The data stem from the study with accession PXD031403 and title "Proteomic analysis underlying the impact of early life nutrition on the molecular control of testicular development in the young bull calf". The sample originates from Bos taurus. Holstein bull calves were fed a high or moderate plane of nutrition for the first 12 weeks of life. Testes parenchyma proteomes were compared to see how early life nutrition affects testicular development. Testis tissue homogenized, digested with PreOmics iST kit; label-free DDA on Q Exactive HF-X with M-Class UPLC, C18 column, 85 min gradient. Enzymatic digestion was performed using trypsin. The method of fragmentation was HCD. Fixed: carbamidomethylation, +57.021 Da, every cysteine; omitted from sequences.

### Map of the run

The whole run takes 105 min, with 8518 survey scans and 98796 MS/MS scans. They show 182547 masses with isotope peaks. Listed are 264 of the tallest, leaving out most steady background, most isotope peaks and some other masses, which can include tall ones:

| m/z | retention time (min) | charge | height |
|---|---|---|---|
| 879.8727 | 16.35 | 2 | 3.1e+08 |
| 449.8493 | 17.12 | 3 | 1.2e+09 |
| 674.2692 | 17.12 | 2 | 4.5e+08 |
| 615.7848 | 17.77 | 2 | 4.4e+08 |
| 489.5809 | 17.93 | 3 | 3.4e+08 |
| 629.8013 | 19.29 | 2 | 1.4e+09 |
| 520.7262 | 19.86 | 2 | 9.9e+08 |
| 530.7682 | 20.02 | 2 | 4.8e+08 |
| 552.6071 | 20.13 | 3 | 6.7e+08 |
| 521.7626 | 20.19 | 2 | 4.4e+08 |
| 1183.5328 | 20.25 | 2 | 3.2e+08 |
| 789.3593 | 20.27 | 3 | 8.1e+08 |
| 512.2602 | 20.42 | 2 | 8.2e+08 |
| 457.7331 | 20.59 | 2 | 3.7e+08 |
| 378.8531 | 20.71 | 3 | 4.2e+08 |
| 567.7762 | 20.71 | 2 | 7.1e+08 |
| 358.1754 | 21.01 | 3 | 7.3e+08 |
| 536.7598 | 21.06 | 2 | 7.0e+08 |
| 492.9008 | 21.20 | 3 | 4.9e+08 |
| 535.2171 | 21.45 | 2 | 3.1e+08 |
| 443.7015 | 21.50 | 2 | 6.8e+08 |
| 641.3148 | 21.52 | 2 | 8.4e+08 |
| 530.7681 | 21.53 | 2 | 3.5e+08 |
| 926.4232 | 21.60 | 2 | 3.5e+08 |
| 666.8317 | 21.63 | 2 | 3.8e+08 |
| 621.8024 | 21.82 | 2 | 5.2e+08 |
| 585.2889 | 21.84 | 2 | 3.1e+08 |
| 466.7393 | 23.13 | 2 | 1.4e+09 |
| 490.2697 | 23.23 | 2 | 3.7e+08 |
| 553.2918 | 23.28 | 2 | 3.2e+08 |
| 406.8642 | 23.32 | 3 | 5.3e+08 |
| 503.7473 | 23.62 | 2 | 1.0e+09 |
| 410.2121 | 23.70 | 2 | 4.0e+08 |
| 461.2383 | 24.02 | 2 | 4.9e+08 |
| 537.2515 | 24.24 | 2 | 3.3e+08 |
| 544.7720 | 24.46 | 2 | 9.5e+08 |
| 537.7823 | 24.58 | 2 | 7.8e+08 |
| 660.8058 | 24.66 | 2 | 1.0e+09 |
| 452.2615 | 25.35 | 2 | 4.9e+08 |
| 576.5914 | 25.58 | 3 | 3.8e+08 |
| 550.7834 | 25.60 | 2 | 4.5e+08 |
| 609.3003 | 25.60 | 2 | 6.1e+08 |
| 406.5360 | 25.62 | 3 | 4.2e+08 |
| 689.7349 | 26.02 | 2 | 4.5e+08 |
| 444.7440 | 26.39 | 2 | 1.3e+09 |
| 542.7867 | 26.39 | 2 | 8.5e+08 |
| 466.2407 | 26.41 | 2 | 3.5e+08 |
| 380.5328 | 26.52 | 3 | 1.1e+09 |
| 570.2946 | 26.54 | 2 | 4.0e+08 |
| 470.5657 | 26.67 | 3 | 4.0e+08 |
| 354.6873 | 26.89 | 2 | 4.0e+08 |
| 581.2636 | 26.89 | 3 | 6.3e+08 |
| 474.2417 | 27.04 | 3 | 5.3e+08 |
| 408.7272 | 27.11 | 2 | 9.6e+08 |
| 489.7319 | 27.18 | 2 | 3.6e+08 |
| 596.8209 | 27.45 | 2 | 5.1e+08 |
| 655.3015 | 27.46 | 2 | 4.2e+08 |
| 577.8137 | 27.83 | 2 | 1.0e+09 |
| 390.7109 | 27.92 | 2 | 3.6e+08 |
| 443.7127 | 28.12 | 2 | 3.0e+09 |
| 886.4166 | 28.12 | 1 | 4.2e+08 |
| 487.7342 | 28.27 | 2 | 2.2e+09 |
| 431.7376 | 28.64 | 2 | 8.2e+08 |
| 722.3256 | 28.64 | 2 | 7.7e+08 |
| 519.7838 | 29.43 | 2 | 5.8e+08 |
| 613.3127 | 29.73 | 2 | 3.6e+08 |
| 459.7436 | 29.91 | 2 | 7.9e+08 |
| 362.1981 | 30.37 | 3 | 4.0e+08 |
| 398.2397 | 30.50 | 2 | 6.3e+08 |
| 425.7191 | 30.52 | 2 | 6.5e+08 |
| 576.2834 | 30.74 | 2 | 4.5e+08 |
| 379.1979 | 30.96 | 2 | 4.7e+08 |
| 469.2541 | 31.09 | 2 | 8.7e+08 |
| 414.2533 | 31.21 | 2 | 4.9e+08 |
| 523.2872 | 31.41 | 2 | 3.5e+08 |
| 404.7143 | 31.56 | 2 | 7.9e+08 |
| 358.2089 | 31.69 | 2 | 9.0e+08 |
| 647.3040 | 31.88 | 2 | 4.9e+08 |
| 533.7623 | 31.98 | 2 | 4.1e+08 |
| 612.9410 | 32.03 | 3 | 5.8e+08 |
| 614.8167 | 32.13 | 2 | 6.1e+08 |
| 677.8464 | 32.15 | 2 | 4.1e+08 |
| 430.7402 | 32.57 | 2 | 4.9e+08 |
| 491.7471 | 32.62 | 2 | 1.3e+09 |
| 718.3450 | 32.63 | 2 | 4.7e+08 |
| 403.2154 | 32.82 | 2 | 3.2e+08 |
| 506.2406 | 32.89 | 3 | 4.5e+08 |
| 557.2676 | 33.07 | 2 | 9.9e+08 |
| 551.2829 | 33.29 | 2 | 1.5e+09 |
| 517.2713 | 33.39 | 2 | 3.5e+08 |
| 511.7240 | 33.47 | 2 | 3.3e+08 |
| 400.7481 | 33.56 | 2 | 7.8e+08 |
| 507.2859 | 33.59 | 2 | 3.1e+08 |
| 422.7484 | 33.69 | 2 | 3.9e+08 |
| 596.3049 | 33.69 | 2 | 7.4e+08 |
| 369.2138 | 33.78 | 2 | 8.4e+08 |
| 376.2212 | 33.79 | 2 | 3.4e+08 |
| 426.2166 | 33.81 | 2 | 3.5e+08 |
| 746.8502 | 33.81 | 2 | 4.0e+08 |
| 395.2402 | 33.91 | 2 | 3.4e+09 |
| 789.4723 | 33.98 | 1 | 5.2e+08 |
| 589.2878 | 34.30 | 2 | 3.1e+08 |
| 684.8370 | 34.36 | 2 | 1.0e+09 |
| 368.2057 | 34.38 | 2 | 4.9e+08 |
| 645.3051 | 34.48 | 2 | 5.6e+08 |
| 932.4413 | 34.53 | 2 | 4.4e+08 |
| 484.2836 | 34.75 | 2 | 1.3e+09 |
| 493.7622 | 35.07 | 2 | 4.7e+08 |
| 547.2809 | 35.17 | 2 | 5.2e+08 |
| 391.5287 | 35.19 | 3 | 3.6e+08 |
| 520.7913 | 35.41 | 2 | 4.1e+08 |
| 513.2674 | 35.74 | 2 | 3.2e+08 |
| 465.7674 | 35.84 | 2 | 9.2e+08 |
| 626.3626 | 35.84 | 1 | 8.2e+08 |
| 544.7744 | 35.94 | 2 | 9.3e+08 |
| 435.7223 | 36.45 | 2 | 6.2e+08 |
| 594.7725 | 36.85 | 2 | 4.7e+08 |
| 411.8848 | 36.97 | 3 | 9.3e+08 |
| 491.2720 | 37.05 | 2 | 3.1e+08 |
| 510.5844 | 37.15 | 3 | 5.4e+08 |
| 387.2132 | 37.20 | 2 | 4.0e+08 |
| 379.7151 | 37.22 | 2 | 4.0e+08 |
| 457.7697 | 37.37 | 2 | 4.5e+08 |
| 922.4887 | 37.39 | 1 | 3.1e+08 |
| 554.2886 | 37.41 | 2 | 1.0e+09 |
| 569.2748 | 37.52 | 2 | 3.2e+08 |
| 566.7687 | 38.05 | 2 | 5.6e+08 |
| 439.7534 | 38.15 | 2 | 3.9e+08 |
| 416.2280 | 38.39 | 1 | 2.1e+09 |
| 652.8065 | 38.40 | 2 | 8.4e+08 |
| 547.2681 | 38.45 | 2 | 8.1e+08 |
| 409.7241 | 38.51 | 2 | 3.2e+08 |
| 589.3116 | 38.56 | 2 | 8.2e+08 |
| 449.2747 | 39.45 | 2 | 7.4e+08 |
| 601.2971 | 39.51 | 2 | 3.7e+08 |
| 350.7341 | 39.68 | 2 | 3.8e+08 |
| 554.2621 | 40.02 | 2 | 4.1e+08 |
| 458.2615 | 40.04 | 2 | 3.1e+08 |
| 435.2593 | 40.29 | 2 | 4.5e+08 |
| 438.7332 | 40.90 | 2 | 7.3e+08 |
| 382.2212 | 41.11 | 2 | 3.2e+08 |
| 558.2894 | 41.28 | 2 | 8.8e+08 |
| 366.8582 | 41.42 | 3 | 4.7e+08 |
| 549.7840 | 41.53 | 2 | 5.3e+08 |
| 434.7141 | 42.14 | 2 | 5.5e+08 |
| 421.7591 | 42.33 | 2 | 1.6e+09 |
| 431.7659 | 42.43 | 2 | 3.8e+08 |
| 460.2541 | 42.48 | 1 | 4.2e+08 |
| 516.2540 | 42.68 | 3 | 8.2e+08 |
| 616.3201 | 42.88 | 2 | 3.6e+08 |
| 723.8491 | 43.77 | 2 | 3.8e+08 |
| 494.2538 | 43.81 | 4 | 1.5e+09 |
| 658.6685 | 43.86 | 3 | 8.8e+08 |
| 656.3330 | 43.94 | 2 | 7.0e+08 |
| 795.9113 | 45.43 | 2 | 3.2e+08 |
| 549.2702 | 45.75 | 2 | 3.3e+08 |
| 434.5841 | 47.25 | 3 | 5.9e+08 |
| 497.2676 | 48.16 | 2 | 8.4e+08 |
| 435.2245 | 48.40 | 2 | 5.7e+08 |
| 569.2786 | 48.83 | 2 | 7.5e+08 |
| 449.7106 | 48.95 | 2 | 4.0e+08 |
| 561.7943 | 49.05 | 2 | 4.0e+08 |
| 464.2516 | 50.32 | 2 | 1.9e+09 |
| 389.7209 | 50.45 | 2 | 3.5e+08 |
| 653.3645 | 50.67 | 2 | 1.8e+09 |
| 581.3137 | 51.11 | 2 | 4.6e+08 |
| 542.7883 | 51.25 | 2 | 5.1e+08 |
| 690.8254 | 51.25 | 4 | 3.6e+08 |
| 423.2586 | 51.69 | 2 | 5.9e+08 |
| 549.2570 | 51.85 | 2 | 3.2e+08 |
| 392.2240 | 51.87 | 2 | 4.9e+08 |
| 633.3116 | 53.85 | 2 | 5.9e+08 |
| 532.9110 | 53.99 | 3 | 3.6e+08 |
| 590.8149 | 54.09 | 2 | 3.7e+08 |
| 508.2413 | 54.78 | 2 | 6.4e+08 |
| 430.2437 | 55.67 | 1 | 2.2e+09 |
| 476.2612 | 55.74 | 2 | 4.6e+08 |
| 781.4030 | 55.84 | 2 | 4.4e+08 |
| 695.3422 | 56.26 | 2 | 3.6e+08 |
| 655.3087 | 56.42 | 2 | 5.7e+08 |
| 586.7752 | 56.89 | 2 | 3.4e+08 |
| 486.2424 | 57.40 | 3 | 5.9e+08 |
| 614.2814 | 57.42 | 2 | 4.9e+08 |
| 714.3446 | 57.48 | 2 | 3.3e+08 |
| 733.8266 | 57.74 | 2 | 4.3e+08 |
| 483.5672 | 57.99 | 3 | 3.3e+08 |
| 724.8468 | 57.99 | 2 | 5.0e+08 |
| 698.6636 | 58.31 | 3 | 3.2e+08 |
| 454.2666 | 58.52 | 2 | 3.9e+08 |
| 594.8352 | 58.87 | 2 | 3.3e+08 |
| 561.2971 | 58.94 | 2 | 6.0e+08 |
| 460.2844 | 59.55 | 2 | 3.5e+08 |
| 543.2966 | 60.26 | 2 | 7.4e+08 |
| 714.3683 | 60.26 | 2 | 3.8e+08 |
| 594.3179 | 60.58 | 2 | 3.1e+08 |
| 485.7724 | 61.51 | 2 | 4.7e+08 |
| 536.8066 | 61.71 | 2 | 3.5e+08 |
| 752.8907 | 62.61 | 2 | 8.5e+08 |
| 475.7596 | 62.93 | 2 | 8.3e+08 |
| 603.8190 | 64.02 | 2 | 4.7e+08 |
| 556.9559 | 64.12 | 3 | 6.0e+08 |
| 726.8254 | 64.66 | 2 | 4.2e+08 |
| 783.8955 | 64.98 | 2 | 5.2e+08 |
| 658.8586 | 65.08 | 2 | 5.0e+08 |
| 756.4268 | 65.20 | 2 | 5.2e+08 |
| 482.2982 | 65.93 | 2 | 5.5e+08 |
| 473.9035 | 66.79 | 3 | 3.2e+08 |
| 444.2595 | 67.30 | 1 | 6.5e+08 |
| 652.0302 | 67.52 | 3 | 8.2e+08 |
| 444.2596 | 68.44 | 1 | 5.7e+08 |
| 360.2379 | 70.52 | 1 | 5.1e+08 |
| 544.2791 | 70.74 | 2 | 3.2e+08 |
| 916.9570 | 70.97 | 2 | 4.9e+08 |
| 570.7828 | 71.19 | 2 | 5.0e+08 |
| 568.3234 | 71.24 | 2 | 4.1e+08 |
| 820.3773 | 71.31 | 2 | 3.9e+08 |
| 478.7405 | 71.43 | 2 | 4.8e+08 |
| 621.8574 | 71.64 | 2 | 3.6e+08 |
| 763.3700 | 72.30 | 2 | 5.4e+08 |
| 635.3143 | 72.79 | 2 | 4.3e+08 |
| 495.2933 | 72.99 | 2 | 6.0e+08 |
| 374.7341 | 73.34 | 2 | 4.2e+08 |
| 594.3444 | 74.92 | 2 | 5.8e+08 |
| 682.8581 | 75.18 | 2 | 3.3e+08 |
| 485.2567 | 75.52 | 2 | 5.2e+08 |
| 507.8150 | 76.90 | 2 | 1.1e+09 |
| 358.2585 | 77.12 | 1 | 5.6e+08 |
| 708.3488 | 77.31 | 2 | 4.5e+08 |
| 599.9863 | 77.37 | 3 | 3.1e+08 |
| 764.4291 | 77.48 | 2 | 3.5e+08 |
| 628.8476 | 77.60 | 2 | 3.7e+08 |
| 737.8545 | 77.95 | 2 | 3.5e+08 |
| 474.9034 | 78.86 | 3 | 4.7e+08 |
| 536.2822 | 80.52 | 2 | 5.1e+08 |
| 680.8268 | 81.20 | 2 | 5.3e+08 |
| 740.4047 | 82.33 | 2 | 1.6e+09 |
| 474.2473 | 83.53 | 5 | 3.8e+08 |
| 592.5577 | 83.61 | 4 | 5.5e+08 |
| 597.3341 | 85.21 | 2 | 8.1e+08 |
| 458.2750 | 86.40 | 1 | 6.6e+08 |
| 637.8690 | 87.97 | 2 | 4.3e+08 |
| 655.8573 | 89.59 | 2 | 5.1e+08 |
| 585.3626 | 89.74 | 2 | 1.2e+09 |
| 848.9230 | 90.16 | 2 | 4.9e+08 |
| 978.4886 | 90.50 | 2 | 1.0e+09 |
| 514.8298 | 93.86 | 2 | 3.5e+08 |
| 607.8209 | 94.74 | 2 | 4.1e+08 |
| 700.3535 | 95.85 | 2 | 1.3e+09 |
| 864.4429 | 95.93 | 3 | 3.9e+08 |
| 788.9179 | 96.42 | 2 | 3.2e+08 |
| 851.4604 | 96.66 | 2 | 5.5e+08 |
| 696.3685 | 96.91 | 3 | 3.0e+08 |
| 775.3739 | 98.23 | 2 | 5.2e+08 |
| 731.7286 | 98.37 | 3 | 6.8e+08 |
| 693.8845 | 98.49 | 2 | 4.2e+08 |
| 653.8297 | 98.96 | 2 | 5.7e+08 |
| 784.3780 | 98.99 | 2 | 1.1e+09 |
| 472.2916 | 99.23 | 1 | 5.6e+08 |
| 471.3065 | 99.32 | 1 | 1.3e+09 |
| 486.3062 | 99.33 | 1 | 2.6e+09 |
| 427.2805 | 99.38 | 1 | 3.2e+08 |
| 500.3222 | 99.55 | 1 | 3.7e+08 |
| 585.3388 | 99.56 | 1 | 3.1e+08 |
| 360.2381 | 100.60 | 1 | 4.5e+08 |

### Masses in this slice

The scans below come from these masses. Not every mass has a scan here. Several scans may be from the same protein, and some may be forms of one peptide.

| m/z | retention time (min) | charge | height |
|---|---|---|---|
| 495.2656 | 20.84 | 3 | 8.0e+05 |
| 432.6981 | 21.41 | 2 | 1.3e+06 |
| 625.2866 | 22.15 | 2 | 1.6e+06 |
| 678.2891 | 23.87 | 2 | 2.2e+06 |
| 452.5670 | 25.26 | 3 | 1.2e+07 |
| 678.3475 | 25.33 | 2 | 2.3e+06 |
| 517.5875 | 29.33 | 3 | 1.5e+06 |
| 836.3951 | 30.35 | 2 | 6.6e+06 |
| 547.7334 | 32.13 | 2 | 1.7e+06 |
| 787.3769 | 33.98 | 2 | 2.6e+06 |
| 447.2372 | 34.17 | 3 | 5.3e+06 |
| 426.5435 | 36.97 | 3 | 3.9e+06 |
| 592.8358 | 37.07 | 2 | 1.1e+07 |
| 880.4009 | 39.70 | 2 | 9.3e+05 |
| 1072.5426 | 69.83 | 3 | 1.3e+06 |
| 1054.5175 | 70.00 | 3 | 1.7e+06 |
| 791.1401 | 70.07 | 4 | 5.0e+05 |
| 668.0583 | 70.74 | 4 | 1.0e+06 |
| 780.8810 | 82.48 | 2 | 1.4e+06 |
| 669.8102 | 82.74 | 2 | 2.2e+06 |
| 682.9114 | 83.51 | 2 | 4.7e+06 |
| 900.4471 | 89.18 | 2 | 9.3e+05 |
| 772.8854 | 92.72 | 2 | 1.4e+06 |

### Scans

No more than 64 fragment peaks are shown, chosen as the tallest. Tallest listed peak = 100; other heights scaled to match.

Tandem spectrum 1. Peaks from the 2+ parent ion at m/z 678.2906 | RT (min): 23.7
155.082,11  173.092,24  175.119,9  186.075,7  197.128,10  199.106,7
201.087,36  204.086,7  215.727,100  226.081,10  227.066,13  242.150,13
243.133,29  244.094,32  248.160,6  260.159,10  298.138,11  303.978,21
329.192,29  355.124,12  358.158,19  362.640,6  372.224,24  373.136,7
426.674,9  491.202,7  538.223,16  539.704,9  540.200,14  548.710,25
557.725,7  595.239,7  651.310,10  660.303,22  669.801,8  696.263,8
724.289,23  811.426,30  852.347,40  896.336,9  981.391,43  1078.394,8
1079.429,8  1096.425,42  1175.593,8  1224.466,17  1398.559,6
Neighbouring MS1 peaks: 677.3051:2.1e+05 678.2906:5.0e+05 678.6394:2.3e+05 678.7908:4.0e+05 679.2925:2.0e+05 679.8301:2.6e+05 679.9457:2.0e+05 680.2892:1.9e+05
Peak assignments: a2 = 173.092, b2 = 201.087, y2-18 = 242.150, y2-17 = 243.133, int(DQ) = 244.094, y2 = 260.159, int(QED-18) = 355.124, y3-17 = 358.158, int(QED) = 373.136, b8^2+ = 426.674, b9^2+ = 491.202, b5 = 538.223, b10-18^2+ = 539.704, b10-17^2+ = 540.200, b10^2+ = 548.710, b6 = 595.239, b7 = 724.289, b8 = 852.347, b9 = 981.391, b10-18 = 1078.394, b10 = 1096.425, b11 = 1224.466
Proposed sequence: AEAEHGEQEDQL [99%]
Protein: Coiled-coil domain containing 8 (CCDC8, Q5BIM6)

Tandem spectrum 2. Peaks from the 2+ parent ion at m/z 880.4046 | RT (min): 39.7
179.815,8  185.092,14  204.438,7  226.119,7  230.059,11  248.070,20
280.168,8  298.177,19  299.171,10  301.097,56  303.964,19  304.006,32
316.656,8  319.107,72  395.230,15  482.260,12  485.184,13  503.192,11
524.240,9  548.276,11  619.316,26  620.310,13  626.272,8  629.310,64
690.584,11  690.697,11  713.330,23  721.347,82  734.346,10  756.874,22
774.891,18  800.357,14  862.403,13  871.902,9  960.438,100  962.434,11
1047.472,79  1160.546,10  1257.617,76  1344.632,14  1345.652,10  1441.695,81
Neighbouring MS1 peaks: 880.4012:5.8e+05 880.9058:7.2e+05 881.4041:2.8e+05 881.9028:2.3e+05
Peak assignments: int(PS) = 185.092, b2-18 = 230.059, b2 = 248.070, int(SPL-18) = 280.168, int(SPL) = 298.177, b3-18 = 301.097, b3 = 319.107, int(PSPL) = 395.230, int(PSPLS) = 482.260, b5-18 = 485.184, b5 = 503.192, y11^2+ = 524.240, y6 = 548.276, y7 = 619.316, y13-18^2+ = 620.310, y13^2+ = 629.310, b7 = 713.330, y15^2+ = 721.347, y8 = 734.346, y16^2+ = 756.874, b8 = 800.357, y10 = 960.438, y11 = 1047.472, y12 = 1160.546, y13 = 1257.617, y14 = 1344.632, y15 = 1441.695
Proposed sequence: CSAPSPLSPEDAGTGASR [90%]
Protein: Protein phosphatase 1 regulatory subunit 18 (PPP1R18, A0AAF6DLE0)

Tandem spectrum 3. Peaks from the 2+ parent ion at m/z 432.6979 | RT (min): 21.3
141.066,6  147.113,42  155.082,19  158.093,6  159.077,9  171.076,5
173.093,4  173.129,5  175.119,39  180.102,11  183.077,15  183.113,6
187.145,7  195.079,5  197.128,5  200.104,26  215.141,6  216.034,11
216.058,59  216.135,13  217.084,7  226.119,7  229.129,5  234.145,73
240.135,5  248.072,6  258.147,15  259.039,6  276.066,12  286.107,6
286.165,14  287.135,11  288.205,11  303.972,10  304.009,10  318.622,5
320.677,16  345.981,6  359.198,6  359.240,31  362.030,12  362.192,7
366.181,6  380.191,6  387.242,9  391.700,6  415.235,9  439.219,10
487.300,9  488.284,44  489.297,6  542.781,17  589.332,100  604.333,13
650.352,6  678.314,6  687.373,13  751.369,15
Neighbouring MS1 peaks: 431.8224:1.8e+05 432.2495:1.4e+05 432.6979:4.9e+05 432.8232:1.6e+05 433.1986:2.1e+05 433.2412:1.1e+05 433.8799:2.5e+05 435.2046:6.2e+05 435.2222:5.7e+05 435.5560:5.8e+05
Peak assignments: y1-17 = 158.093, y1 = 175.119, a2 = 248.072, b2 = 276.066, y5-18^2+ = 286.165, y2 = 288.205, y3 = 359.240, y6-18^2+ = 366.181, y4 = 488.284, y5 = 589.332
Proposed sequence: DCTEALR [99%]
Protein: Translocase of outer mitochondrial membrane 34 (TOMM34, A0ABI0NLH2)

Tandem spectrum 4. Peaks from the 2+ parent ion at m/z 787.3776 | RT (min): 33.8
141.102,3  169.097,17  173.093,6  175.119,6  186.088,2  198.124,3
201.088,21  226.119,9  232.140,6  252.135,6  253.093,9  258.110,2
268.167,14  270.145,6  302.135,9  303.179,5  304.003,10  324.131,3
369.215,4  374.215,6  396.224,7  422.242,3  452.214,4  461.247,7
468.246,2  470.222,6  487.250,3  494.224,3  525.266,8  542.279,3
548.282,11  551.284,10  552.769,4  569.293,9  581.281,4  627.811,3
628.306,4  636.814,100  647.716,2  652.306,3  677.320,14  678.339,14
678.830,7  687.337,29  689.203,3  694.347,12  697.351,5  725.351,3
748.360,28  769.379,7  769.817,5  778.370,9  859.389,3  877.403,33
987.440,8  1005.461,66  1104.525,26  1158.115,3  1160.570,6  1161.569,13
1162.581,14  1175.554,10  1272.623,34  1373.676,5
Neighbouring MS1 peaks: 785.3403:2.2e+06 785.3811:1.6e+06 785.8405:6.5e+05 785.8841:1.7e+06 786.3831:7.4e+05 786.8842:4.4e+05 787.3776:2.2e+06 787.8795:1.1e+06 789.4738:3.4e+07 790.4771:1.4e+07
Peak assignments: int(PA-28) = 141.102, int(PA) = 169.097, a2 = 173.093, y1 = 175.119, b2 = 201.088, y2 = 232.140, int(TPA-18) = 252.135, int(QE) = 258.110, int(PAV) = 268.167, int(TPA) = 270.145, b3 = 302.135, y3 = 303.179, int(TPAV) = 369.215, y4 = 374.215, int(PAVQ) = 396.224, b5-18 = 452.214, y5 = 461.247, b5 = 470.222, y10-18^2+ = 494.224, int(PAVQE) = 525.266, y6 = 548.282, b6-18 = 551.284, y11^2+ = 552.769, b6 = 569.293, y13-18^2+ = 627.811, y13-17^2+ = 628.306, y13^2+ = 636.814, y7 = 677.320, y14-18^2+ = 678.339, y14-17^2+ = 678.830, y14^2+ = 687.337, b7 = 697.351, y8 = 748.360, prec-18^2+ = 778.370, y9-18 = 859.389, y9 = 877.403, y10-18 = 987.440, y10 = 1005.461, y11 = 1104.525, y12 = 1175.554, y13 = 1272.623, y14 = 1373.676
Proposed sequence: AETPAVQEAESSAAGR [99%]
Protein: Coiled-coil domain containing 8 (CCDC8, Q5BIM6)

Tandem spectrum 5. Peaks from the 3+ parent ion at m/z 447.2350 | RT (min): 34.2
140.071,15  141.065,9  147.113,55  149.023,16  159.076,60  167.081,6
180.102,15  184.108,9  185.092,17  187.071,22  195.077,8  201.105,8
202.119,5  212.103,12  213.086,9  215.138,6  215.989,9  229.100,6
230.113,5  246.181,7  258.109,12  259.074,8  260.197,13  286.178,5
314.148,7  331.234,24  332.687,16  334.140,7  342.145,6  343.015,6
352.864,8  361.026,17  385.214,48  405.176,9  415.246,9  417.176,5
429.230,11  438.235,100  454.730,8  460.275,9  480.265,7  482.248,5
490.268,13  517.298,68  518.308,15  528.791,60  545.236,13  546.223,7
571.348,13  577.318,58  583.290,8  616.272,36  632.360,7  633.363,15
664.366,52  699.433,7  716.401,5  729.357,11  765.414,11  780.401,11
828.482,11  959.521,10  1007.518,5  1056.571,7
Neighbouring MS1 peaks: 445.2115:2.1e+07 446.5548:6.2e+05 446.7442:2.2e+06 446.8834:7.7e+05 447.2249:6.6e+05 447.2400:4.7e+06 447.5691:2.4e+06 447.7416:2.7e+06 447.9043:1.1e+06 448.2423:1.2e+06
Peak assignments: y1 = 147.113, a2 = 159.076, b2 = 187.071, y2 = 246.181, y5^2+ = 286.178, y9^3+ = 352.864, y10^3+ = 385.214, y8^2+ = 480.265, y9^2+ = 528.791, y5 = 571.348, y10^2+ = 577.318, int(PPMEK) = 583.290, y6 = 699.433, y7 = 828.482, y8 = 959.521, y9 = 1056.571
Proposed sequence: DAPPMEKPEVVK [99%]
Protein: Small ribosomal subunit protein uS19 (RPS15, Q56K10)

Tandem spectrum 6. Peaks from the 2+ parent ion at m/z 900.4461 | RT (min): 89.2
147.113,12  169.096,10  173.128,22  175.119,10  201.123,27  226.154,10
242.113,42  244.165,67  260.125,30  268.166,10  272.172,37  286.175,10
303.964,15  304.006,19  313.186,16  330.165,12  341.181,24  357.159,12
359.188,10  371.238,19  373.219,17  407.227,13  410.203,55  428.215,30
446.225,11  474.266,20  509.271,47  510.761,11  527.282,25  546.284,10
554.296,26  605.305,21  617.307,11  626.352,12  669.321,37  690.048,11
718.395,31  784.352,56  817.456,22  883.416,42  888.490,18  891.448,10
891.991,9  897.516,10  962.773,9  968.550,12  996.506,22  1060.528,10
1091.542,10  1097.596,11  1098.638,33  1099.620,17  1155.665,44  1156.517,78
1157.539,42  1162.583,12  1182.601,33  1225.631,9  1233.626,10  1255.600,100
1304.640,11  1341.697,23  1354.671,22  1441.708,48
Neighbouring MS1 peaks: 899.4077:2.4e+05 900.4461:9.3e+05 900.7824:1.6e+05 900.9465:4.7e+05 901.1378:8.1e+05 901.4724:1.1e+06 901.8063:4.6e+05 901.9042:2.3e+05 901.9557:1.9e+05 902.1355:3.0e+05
Peak assignments: y1 = 147.113, a2 = 173.128, b2 = 201.123, a3 = 244.165, b4-18 = 341.181, b4 = 359.188, b5-18 = 428.215, b5 = 446.225, y13-17^2+ = 669.321, prec-18^2+ = 891.448, y12 = 1225.631, y13 = 1354.671, y14 = 1441.708
Proposed sequence: LSASSESPSPEAPAADRK [90%]
Protein: Enoyl-CoA delta isomerase 2 (ECI2, F1MWY9)
Further peaks fit a co-eluting peptide: LHLQEEGAAAAAAATAQEAEANVLVPR (3+, m/z 901.14): y1 = 175.119, y2 = 272.172, y3 = 371.238, y8 = 897.516, y9 = 968.550, b11 = 1091.542, y10 = 1097.596, b12 = 1162.583, b13 = 1233.626

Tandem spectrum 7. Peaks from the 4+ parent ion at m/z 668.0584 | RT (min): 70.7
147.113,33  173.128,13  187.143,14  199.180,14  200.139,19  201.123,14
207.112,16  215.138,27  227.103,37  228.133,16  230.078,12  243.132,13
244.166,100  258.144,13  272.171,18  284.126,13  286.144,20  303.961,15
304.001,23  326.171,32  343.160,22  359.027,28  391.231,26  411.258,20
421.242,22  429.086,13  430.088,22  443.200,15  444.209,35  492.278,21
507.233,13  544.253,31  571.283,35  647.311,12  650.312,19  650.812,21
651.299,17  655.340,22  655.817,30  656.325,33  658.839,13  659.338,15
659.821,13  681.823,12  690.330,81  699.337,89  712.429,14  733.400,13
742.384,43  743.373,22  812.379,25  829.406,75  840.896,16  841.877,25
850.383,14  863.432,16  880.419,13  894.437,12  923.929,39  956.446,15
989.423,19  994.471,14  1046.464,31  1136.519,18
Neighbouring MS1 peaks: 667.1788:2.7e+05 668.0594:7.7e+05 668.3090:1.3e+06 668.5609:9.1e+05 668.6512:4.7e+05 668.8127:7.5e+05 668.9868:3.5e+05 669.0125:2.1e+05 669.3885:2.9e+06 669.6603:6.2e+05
Peak assignments: y1 = 147.113, int(PE) = 227.103, y2 = 244.166, int(PEG) = 284.126, y3 = 391.231, b4 = 443.200, y4 = 492.278, b5 = 544.253, b12-17^2+ = 647.311, y5 = 655.340, b12^2+ = 655.817, b12^2+ iso1 = 656.325, b13-18^2+ = 690.330, b13^2+ = 699.337, y6 = 742.384, b15^2+ = 812.379, y7 = 829.406, b16^2+ = 840.896, y8 = 989.423, b9-18 = 994.471, y9 = 1046.464
Proposed sequence: ASFHTPFSHLGQSPEGCSSYTFPK [99%]
Protein: Enoyl-CoA delta isomerase 2 (ECI2, F1MWY9)

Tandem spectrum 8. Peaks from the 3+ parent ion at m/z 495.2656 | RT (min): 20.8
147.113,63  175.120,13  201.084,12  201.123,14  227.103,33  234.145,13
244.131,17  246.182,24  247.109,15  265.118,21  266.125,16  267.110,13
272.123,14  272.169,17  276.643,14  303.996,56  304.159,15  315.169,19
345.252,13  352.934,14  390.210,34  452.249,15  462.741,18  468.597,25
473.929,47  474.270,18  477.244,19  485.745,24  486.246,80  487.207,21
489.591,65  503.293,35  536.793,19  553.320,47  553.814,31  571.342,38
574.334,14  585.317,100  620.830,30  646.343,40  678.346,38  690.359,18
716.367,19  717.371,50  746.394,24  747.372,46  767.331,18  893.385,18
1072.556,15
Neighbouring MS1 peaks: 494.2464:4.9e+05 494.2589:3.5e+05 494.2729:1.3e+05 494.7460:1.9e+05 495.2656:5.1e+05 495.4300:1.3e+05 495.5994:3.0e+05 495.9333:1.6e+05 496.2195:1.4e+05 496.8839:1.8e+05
Relative to scan 5, this peptide measures about 144.09 Da heavier. Recurring here: that scan's y1, y2 and y5.
Peak assignments: y1 = 147.113, b2-17 = 227.103, b2 = 244.131, y2 = 246.182, b3 = 315.169, y3 = 345.252, prec-17^3+ = 489.591, y9^2+ = 536.793, y10-64^2+ = 553.320, y5 = 571.342, y10^2+ = 585.317, y11^2+ = 620.830, y12^2+ = 678.346, b7-18 = 767.331, y9 = 1072.556
Proposed sequence: KDAPPM(ox)EKPEVVK [99%]
Protein: Small ribosomal subunit protein uS19 (RPS15, Q56K10)

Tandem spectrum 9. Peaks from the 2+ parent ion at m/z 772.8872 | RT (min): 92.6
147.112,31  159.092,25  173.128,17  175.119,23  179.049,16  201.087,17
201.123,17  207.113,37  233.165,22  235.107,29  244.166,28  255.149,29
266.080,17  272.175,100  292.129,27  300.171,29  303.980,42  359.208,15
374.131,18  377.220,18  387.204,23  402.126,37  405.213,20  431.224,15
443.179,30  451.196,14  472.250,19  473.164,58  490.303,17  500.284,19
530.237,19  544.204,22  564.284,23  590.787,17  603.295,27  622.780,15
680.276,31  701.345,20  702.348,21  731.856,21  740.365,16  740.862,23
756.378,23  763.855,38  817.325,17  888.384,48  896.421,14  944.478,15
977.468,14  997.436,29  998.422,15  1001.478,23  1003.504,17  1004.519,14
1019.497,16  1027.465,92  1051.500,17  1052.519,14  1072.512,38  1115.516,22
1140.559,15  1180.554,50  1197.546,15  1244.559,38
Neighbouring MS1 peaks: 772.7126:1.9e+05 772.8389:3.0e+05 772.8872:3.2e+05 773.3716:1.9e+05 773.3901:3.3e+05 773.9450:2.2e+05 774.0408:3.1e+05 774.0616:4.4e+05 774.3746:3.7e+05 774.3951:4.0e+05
Peak assignments: y1 = 179.049, y2 = 266.080, b3 = 292.129, a4 = 377.220, b4-18 = 387.204, b4 = 405.213, b5-18 = 500.284, y6 = 680.276, y7 = 817.325, y9 = 1027.465, y10 = 1140.559
Proposed sequence: FGSLLPIHPVMSSC [99%]
Protein: Serine/threonine-protein phosphatase 2A activator (PTPA, Q2KJ44)

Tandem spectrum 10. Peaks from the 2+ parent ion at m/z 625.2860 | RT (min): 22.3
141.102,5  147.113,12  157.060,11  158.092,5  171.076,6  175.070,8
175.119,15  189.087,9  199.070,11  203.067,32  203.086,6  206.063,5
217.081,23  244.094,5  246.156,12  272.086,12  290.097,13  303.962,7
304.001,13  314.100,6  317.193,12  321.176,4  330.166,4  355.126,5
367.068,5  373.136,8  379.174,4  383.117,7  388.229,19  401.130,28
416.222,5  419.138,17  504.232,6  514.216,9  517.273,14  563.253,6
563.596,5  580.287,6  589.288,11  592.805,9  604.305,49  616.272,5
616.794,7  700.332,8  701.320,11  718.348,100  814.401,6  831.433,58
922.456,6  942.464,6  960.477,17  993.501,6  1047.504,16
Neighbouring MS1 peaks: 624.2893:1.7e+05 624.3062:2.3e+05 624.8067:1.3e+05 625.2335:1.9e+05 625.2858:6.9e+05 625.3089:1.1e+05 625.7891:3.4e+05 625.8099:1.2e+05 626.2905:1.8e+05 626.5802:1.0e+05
Peak assignments: y1-17 = 158.092, a2 = 175.070, y1 = 175.119, int(SE-28) = 189.087, int(SE-18) = 199.070, b2 = 203.067, int(SE) = 217.081, y2 = 246.156, b3-18 = 272.086, b3 = 290.097, y3 = 317.193, int(SEL) = 330.166, y4 = 388.229, b4-18 = 401.130, y8^2+ = 416.222, b4 = 419.138, b5-18 = 514.216, y5 = 517.273, y6 = 604.305, y7-18 = 700.332, y7-17 = 701.320, y7 = 718.348, y8-17 = 814.401, y8 = 831.433, y9-18 = 942.464, y9 = 960.477, y10 = 1047.504
Proposed sequence: SDSELNSEAAAR [99%]
Protein: Plasma membrane ascorbate-dependent reductase CYBRD1 (CYBRD1, F1MLZ1)

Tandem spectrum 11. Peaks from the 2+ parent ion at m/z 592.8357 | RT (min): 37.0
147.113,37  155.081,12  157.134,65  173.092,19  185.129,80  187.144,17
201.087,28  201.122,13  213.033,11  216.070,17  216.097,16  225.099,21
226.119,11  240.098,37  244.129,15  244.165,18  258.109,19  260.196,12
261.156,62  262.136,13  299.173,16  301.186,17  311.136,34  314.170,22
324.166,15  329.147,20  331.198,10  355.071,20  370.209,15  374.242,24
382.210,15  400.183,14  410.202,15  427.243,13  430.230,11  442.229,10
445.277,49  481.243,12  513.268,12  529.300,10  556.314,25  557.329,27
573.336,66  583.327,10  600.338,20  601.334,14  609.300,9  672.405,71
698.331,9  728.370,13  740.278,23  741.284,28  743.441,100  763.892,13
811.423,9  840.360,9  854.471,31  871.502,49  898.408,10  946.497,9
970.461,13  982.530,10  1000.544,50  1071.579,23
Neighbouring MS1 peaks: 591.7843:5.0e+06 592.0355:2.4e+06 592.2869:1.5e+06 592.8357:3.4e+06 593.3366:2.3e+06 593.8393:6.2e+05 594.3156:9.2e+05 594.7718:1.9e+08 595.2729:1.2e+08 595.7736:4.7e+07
Peak assignments: y1 = 147.113, a2 = 157.134, int(AE-28) = 173.092, b2 = 185.129, int(AE) = 201.087, int(EQ-18) = 240.098, y2-17 = 244.129, int(EQ) = 258.109, y2 = 261.156, int(QAV) = 299.173, int(AEQ-18) = 311.136, b3 = 314.170, int(AEQ) = 329.147, int(AVQA) = 370.209, y3 = 374.242, int(AEQA) = 400.183, b4 = 442.229, y4 = 445.277, b5 = 513.268, y5-17 = 556.314, y5 = 573.336, y6 = 672.405, y7 = 743.441, y8-17 = 854.471, y8 = 871.502, y9-18 = 982.530, y9 = 1000.544, y10 = 1071.579
Proposed sequence: LAEQAVQAINK [99%]
Protein: Serine/threonine-protein phosphatase CPPED1 (CPPED1, Q58DC0)

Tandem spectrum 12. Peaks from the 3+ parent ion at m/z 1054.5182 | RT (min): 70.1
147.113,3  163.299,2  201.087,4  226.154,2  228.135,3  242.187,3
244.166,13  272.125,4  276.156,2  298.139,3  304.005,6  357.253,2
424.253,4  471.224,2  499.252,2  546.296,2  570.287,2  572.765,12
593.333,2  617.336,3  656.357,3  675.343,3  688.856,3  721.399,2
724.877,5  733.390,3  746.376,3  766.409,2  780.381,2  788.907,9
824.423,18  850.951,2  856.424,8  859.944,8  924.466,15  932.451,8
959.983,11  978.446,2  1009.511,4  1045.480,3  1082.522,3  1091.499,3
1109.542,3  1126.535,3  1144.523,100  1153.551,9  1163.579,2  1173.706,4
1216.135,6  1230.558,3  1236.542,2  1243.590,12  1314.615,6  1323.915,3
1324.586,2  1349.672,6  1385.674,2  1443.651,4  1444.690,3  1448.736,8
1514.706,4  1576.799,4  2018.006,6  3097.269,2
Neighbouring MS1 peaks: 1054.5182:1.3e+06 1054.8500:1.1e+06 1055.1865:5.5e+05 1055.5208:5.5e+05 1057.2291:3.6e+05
Peak assignments: b2 = 201.087, int(VQ) = 228.135, b3 = 272.125, int(PEA) = 298.139, int(PVVQ) = 424.253, y5 = 546.296, y11^2+ = 572.765, int(PEAPVV) = 593.333, y6 = 617.336, b13^2+ = 675.343, b14^2+ = 724.877, y7 = 746.376, b15-17^2+ = 780.381, b15^2+ = 788.907, b16^2+ = 824.423, b8 = 856.424, b17^2+ = 859.944, b18^2+ = 924.466, y9 = 932.451, b19^2+ = 959.983, b20^2+ = 1009.511, b10 = 1082.522, y11 = 1144.523, b11 = 1153.551, y12 = 1243.590, y13 = 1314.615, b13 = 1349.672, y14 = 1443.651, b14 = 1448.736, y15 = 1514.706, b15 = 1576.799, b20 = 2018.006
Proposed sequence: AEAAEDLRPEAPVVQAAEAVPDGEEAGSVQR [99%]
Protein: Coiled-coil domain containing 8 (CCDC8, Q5BIM6)

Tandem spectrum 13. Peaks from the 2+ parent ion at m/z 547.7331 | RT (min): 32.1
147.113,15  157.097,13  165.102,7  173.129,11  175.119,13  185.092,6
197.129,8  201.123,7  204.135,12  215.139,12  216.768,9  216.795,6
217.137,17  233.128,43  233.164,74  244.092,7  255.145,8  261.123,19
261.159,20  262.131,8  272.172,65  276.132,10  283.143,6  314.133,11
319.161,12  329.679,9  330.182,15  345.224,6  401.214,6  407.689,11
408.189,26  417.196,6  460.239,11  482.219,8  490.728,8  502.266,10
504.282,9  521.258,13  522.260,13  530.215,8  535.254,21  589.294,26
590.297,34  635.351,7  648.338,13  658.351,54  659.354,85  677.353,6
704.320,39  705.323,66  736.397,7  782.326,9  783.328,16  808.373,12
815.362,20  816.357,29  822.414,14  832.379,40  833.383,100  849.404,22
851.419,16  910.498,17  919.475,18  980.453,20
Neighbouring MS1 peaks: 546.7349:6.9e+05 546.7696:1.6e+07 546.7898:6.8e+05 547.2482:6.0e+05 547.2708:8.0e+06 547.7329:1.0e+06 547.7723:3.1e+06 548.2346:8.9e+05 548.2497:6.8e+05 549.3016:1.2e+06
Peak assignments: y1 = 147.113, y4 = 535.254, y5 = 648.338, y6 = 808.373
Proposed sequence: DGNCIDCIK [90%]
Protein: Translocase of outer mitochondrial membrane 34 (TOMM34, A0ABI0NLH2)

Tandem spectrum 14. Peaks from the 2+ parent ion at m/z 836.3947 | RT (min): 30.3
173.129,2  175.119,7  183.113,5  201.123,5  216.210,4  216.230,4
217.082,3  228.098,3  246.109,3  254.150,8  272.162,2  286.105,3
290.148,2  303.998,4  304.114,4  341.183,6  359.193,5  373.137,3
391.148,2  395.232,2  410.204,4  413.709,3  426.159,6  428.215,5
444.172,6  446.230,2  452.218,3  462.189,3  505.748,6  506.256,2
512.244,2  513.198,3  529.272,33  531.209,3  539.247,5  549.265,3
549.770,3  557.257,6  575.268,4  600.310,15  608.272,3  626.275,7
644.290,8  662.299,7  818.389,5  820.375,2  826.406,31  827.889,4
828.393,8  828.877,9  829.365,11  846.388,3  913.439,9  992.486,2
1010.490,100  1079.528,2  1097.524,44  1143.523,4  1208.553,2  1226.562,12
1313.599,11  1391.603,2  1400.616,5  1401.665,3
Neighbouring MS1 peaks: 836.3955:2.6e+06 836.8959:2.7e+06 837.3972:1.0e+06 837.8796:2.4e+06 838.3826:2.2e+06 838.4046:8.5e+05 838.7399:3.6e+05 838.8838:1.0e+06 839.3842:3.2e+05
Against scan 6, this peptide measures about 128.10 Da lighter. The peaks in common include that scan's b2, b4 and b5. Moved by the same mass: scan 6's y12 to 1097.524 (y11 here), y13 to 1226.562 (y12 here), y14 to 1313.599 (y13 here).
Peak assignments: a2 = 173.129, y1 = 175.119, b2-18 = 183.113, b2 = 201.123, int(SE) = 217.082, int(SAS-18) = 228.098, int(SAS) = 246.109, b3-18 = 254.150, b3 = 272.162, int(SSE-18) = 286.105, y2 = 290.148, int(SSE) = 304.114, b4-18 = 341.183, b4 = 359.193, int(SSES) = 391.148, y8^2+ = 413.709, b5-18 = 428.215, b5 = 446.230, y10^2+ = 505.748, y5-17 = 512.244, y5 = 529.272, y11^2+ = 549.265, y11^2+ iso1 = 549.770, b6-18 = 557.257, b6 = 575.268, y6 = 600.310, b7-18 = 644.290, b7 = 662.299, a9 = 818.389, y8 = 826.406, prec-17^2+ = 827.889, b9 = 846.388, y9 = 913.439, y10-18 = 992.486, y10 = 1010.490, y11-18 = 1079.528, y11 = 1097.524, b12 = 1143.523, y12-18 = 1208.553, y12 = 1226.562, y13 = 1313.599, y14 = 1400.616
Proposed sequence: LSASSESPSPEAPAADR [99%]
Protein: Enoyl-CoA delta isomerase 2 (ECI2, F1MWY9)

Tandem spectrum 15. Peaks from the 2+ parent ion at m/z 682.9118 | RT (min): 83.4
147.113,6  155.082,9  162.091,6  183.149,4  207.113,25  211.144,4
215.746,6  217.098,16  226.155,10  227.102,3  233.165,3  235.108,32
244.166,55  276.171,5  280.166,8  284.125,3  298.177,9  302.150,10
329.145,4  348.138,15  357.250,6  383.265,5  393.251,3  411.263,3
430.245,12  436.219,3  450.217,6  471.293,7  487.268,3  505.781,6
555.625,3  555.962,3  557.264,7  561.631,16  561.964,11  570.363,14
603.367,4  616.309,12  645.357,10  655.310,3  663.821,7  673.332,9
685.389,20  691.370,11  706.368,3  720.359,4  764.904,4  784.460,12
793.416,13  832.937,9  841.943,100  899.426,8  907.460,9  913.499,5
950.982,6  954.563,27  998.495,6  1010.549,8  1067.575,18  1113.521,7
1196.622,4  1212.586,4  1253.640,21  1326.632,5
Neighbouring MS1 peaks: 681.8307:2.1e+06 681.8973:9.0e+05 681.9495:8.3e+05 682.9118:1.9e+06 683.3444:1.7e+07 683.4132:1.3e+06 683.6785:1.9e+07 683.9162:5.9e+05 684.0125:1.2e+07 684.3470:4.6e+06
Peak assignments: y1 = 147.113, a2 = 183.149, b2 = 211.144, b3-18 = 280.166, b3 = 298.177, a4 = 383.265, b4-18 = 393.251, b4 = 411.263, y6 = 645.357, y9 = 954.563
Proposed sequence: LPSIPLVPVSSQK [90%]
Protein: Translocase of outer mitochondrial membrane 34 (TOMM34, A0ABI0NLH2)
Further peaks fit a co-eluting peptide: FSMPGFKGEGPEVDVNLPK (3+, m/z 683.34): b2 = 235.108, y2 = 244.166, y3 = 357.250, y4 = 471.293, y5 = 570.363, y6 = 685.389, y7 = 784.460, y8 = 913.499, y9 = 1010.549, y10 = 1067.575, y11 = 1196.622, y12 = 1253.640

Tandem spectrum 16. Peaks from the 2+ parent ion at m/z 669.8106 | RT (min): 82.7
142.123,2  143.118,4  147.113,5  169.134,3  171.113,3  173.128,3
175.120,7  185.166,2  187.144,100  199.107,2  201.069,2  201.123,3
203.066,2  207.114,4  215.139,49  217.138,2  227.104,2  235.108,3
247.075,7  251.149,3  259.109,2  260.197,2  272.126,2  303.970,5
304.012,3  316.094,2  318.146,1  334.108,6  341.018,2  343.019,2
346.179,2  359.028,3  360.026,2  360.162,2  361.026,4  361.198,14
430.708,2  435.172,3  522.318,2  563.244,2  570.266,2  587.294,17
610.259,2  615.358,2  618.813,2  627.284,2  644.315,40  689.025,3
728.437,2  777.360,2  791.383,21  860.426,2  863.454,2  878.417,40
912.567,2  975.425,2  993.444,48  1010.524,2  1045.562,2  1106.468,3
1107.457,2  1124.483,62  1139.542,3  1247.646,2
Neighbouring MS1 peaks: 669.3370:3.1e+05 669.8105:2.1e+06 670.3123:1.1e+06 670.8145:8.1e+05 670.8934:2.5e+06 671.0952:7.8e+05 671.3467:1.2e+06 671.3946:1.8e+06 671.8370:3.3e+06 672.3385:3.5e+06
Peak assignments: y1 = 175.120, a2 = 187.144, int(PE-28) = 199.107, int(DS) = 203.066, int(SF-28) = 207.114, b2 = 215.139, int(PE) = 227.104, int(SF) = 235.108, int(MD) = 247.075, int(MDS-18) = 316.094, int(MDS) = 334.108, b3 = 346.179, int(LMD) = 360.162, y2 = 361.198, y7-18^2+ = 430.708, y4-17 = 570.266, y4 = 587.294, y5-17 = 627.284, y5 = 644.315, y6 = 791.383, y7 = 878.417, y8-18 = 975.425, y8 = 993.444, y9-18 = 1106.468, y9-17 = 1107.457, y9 = 1124.483
Proposed sequence: TLMDSFGPEWR [99%]
Protein: Translocase of outer mitochondrial membrane 34 (TOMM34, A0ABI0NLH2)

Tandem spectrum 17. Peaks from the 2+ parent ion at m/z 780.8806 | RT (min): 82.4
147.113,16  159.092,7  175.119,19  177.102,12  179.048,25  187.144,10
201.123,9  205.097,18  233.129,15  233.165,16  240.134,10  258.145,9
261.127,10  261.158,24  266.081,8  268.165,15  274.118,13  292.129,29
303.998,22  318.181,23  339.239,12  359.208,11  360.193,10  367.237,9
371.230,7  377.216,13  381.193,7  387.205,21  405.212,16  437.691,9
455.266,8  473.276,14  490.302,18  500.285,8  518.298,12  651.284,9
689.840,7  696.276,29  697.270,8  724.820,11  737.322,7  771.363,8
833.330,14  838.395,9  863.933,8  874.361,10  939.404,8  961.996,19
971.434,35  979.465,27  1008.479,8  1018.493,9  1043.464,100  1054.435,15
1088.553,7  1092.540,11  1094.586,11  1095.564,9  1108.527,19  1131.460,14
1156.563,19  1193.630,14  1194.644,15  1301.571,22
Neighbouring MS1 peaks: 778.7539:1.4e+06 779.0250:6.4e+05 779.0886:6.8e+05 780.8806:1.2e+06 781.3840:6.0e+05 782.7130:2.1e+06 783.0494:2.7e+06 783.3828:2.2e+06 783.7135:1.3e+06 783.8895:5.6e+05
Against scan 9, this peptide measures about 15.99 Da heavier. Shared peaks include scan 9's b3, b4, y1 and y2. Moved by the same mass: that scan's y6 to 696.276, y7 to 833.330, y9 to 1043.464.
Peak assignments: a2 = 177.102, y1 = 179.048, b2 = 205.097, int(GSL-18) = 240.134, int(GSL) = 258.145, y2 = 266.081, b3-18 = 274.118, b3 = 292.129, int(GSLL) = 371.230, a4 = 377.216, b4-18 = 387.205, b4 = 405.212, a5 = 490.302, b5-18 = 500.285, b5 = 518.298, y6 = 696.276, y7 = 833.330, y9-64 = 979.465, y9 = 1043.464
Proposed sequence: FGSLLPIHPVM(ox)SSC [99%]
Protein: Serine/threonine-protein phosphatase 2A activator (PTPA, Q2KJ44)

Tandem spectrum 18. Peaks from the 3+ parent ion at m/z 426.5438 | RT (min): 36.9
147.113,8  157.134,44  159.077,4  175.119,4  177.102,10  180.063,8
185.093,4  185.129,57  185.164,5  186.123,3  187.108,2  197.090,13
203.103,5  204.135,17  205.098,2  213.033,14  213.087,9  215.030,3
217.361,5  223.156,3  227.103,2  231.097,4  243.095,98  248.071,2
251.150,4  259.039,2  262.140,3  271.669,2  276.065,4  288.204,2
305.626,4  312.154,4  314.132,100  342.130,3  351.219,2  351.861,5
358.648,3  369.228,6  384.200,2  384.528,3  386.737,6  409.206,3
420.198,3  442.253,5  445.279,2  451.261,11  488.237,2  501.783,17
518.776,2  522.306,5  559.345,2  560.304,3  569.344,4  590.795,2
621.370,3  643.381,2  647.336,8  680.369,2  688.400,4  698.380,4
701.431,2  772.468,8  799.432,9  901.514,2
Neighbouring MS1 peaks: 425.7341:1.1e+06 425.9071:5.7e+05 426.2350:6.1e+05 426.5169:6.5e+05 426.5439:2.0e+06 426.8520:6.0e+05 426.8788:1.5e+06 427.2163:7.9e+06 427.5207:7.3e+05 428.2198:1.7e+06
Against scan 3, this peptide measures about 413.23 Da heavier. Recurring here: that scan's b2. Moved by the same mass: that scan's y2 to 701.431 (y6 here), y3 to 772.468 (y7 here), y4 to 901.514 (y8 here).
Peak assignments: y1 = 147.113, y2-18 = 186.123, y2-17 = 187.108, y2 = 204.135, a2 = 248.071, b2 = 276.065, y6^2+ = 351.219, y7^2+ = 386.737, y8-18^2+ = 442.253, y8^2+ = 451.261, y9^2+ = 501.783, y6 = 701.431, y7 = 772.468, y8 = 901.514
Proposed sequence: DCTEALRLDGK [90%]
Protein: Translocase of outer mitochondrial membrane 34 (TOMM34, A0ABI0NLH2)

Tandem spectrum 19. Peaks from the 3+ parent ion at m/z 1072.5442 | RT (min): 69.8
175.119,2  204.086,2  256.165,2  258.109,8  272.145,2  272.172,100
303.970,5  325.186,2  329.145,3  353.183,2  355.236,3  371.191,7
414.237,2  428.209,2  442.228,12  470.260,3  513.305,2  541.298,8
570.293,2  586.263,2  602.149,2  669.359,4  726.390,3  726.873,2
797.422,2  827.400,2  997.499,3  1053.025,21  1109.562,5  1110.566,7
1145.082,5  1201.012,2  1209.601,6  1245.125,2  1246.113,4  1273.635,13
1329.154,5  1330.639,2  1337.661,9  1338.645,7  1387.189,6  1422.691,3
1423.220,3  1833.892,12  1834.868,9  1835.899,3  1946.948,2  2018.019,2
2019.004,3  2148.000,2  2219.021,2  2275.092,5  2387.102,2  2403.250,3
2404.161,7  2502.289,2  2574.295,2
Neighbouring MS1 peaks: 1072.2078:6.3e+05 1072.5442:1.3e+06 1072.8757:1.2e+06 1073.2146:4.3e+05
Peak assignments: y1 = 175.119, int(ALA) = 256.165, b3 = 258.109, y2 = 272.172, int(PVQ) = 325.186, int(GAEA) = 329.145, b4-18 = 353.183, int(ALAV) = 355.236, b4 = 371.191, a5 = 414.237, b5 = 442.228, a6 = 513.305, b6 = 541.298, b7 = 669.359, y13^2+ = 726.873, b9 = 797.422, b11 = 997.499, y20^2+ = 1053.025, y21^2+ = 1109.562, b12 = 1110.566, y22^2+ = 1145.082, y23^2+ = 1209.601, y24^2+ = 1245.125, y25^2+ = 1273.635, y26-17^2+ = 1329.154, y26^2+ = 1337.661, y12-17 = 1338.645, y27^2+ = 1387.189
Proposed sequence: ADALAVQGAEAIPVQGAEAPDNQRAEALADPR picked at isotope +1 [90%]
Protein: Coiled-coil domain containing 8 (CCDC8, Q5BIM6)

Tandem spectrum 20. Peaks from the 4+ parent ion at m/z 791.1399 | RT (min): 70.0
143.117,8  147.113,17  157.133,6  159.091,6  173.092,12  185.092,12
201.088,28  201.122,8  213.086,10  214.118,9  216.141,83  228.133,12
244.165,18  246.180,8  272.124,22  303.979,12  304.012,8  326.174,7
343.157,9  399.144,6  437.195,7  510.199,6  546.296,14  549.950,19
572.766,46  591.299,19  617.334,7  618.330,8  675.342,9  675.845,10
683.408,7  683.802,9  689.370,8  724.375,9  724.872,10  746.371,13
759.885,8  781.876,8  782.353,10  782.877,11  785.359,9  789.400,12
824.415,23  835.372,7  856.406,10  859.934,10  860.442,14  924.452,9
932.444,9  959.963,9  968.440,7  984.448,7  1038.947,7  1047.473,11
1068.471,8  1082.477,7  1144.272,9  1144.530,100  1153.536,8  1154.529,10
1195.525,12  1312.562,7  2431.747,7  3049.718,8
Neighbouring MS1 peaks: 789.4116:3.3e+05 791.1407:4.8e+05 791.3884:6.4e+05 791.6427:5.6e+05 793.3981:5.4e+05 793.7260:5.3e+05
Same neutral mass as scan 12, in a different charge state and at about the same time. The peaks in common include scan 12's b18^2+, b19^2+, y5, y6, y7, y9, y11 and y11^2+.
Peak assignments: a2 = 173.092, int(PD-28) = 185.092, b2 = 201.088, int(PD) = 213.086, int(VQ) = 228.133, b3 = 272.124, b4 = 343.157, y5 = 546.296, y11^2+ = 572.766, y6 = 617.334, b13^2+ = 675.342, b13^2+ iso1 = 675.845, b14^2+ = 724.872, y7 = 746.371, b16^2+ = 824.415, b8 = 856.406, b17^2+ = 859.934, b17^2+ iso1 = 860.442, b18^2+ = 924.452, y9 = 932.444, b19^2+ = 959.963, y10 = 1047.473, y11 = 1144.530, b11 = 1153.536, b11 iso1 = 1154.529
Proposed sequence: AEAAEDLRPEAPVVQAAEAVPDGEEAGSVQR [99%]
Protein: Coiled-coil domain containing 8 (CCDC8, Q5BIM6)

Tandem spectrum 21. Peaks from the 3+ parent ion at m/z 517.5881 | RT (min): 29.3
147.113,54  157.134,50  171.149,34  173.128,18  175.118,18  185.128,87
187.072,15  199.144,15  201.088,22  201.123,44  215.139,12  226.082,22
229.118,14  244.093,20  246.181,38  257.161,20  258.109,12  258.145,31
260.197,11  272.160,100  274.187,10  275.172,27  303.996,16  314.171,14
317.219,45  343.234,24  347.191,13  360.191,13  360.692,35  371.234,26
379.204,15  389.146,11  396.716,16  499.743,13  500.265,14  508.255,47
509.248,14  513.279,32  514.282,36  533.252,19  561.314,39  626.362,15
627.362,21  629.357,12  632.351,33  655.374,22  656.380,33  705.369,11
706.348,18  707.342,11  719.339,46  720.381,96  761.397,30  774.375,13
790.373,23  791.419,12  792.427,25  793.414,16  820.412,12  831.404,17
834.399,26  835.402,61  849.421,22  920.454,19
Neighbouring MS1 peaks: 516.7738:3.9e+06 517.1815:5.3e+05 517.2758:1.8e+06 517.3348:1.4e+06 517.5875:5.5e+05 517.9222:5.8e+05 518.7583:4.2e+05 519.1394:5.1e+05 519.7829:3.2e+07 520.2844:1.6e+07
Peak assignments: y1 = 147.113, int(GEG-18) = 226.082, int(GEG) = 244.093, int(GAE) = 258.109, y2-18 = 258.145, b6-18^2+ = 272.160, y3 = 347.191, y5 = 533.252, b6 = 561.314, b7 = 632.351, y15^2+ = 707.342, b8 = 761.397, y8 = 790.373
Proposed sequence: HVGPLGAEAGEGEAEK [90%]
Protein: Protein phosphatase 1 regulatory subunit 18 (PPP1R18, A0AAF6DLE0)

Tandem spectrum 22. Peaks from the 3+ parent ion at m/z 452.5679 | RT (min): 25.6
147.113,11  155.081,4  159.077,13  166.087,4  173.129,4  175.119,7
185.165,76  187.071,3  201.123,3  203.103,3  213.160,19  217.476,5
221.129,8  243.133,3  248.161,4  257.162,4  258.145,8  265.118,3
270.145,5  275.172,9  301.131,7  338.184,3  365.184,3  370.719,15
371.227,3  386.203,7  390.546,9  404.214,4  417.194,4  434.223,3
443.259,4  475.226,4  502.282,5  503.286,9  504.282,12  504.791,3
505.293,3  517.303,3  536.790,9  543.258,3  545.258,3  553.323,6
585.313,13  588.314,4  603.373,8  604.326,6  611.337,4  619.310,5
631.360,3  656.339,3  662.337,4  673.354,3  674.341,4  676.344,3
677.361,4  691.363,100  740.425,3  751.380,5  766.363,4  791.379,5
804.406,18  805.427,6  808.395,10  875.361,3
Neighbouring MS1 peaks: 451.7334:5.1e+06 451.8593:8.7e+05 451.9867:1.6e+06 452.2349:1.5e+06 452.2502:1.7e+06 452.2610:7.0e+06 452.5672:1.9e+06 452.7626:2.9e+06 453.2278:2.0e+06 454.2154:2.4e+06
Relative to scan 5, this peptide measures about 16.00 Da heavier. Shared peaks include scan 5's b2 and y1. Shifted by that mass, divided by the ion's charge: that scan's y9^2+ to 536.790, y10^2+ to 585.313, y10^3+ to 390.546.
Peak assignments: y1 = 147.113, a2 = 159.077, y3^2+ = 173.129, b2 = 187.071, y10^3+ = 390.546, y9-64^2+ = 504.791, y9-64^2+ iso1 = 505.293, y9^2+ = 536.790, y10^2+ = 585.313
Proposed sequence: DAPPM(ox)EKPEVVK [90%]
Protein: Small ribosomal subunit protein uS19 (RPS15, Q56K10)

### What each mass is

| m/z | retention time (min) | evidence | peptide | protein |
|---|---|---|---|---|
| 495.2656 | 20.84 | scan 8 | KDAPPM(ox)EKPEVVK | RPS15 |
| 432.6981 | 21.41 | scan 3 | DCTEALR | TOMM34 |
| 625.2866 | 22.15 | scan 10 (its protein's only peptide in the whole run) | SDSELNSEAAAR | CYBRD1 (rests on one peptide) |
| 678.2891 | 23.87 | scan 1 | AEAEHGEQEDQL | CCDC8 |
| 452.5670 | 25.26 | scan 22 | DAPPM(ox)EKPEVVK | RPS15 |
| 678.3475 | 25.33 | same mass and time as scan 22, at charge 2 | DAPPM(ox)EKPEVVK | RPS15 |
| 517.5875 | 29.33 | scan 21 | HVGPLGAEAGEGEAEK | PPP1R18 |
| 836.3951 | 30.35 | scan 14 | LSASSESPSPEAPAADR | ECI2 |
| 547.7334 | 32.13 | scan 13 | DGNCIDCIK | TOMM34 |
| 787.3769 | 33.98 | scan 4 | AETPAVQEAESSAAGR | CCDC8 |
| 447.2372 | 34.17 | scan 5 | DAPPMEKPEVVK | RPS15 |
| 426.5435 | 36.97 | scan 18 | DCTEALRLDGK | TOMM34 |
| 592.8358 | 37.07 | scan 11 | LAEQAVQAINK | CPPED1 |
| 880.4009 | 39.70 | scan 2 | CSAPSPLSPEDAGTGASR | PPP1R18 |
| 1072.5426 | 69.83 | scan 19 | ADALAVQGAEAIPVQGAEAPDNQRAEALADPR picked at isotope +1 | CCDC8 |
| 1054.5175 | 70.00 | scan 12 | AEAAEDLRPEAPVVQAAEAVPDGEEAGSVQR | CCDC8 |
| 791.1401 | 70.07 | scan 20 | AEAAEDLRPEAPVVQAAEAVPDGEEAGSVQR | CCDC8 |
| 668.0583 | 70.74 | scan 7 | ASFHTPFSHLGQSPEGCSSYTFPK | ECI2 |
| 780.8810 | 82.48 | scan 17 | FGSLLPIHPVM(ox)SSC | PTPA |
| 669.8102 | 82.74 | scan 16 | TLMDSFGPEWR | TOMM34 |
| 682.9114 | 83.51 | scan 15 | LPSIPLVPVSSQK | TOMM34 |
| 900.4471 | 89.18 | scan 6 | LSASSESPSPEAPAADRK | ECI2 |
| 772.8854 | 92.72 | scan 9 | FGSLLPIHPVMSSC | PTPA |

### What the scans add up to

- Scans 1, 4, 12, 19 and 20: 4 peptides of Coiled-coil domain containing 8 (CCDC8, Q5BIM6). These scans cover residues 355-417, 426-441 and 507-518 of its 518 residues.
- Scans 2 and 21: 2 peptides of Protein phosphatase 1 regulatory subunit 18 (PPP1R18, A0AAF6DLE0). These scans cover residues 360-375 and 392-409 of its 646 residues.
- Scans 3, 13, 15, 16 and 18: 5 peptides of Translocase of outer mitochondrial membrane 34 (TOMM34, A0ABI0NLH2). These scans cover residues 64-72, 131-141, 144-156 and 264-274 of its 324 residues.
- Scans 5, 8 and 22: 2 peptides of Small ribosomal subunit protein uS19 (RPS15, Q56K10). These scans cover residues 65-77 of its 145 residues.
- Scans 6, 7 and 14: 3 peptides of Enoyl-CoA delta isomerase 2 (ECI2, F1MWY9). These scans cover residues 117-134 and 265-288 of its 393 residues.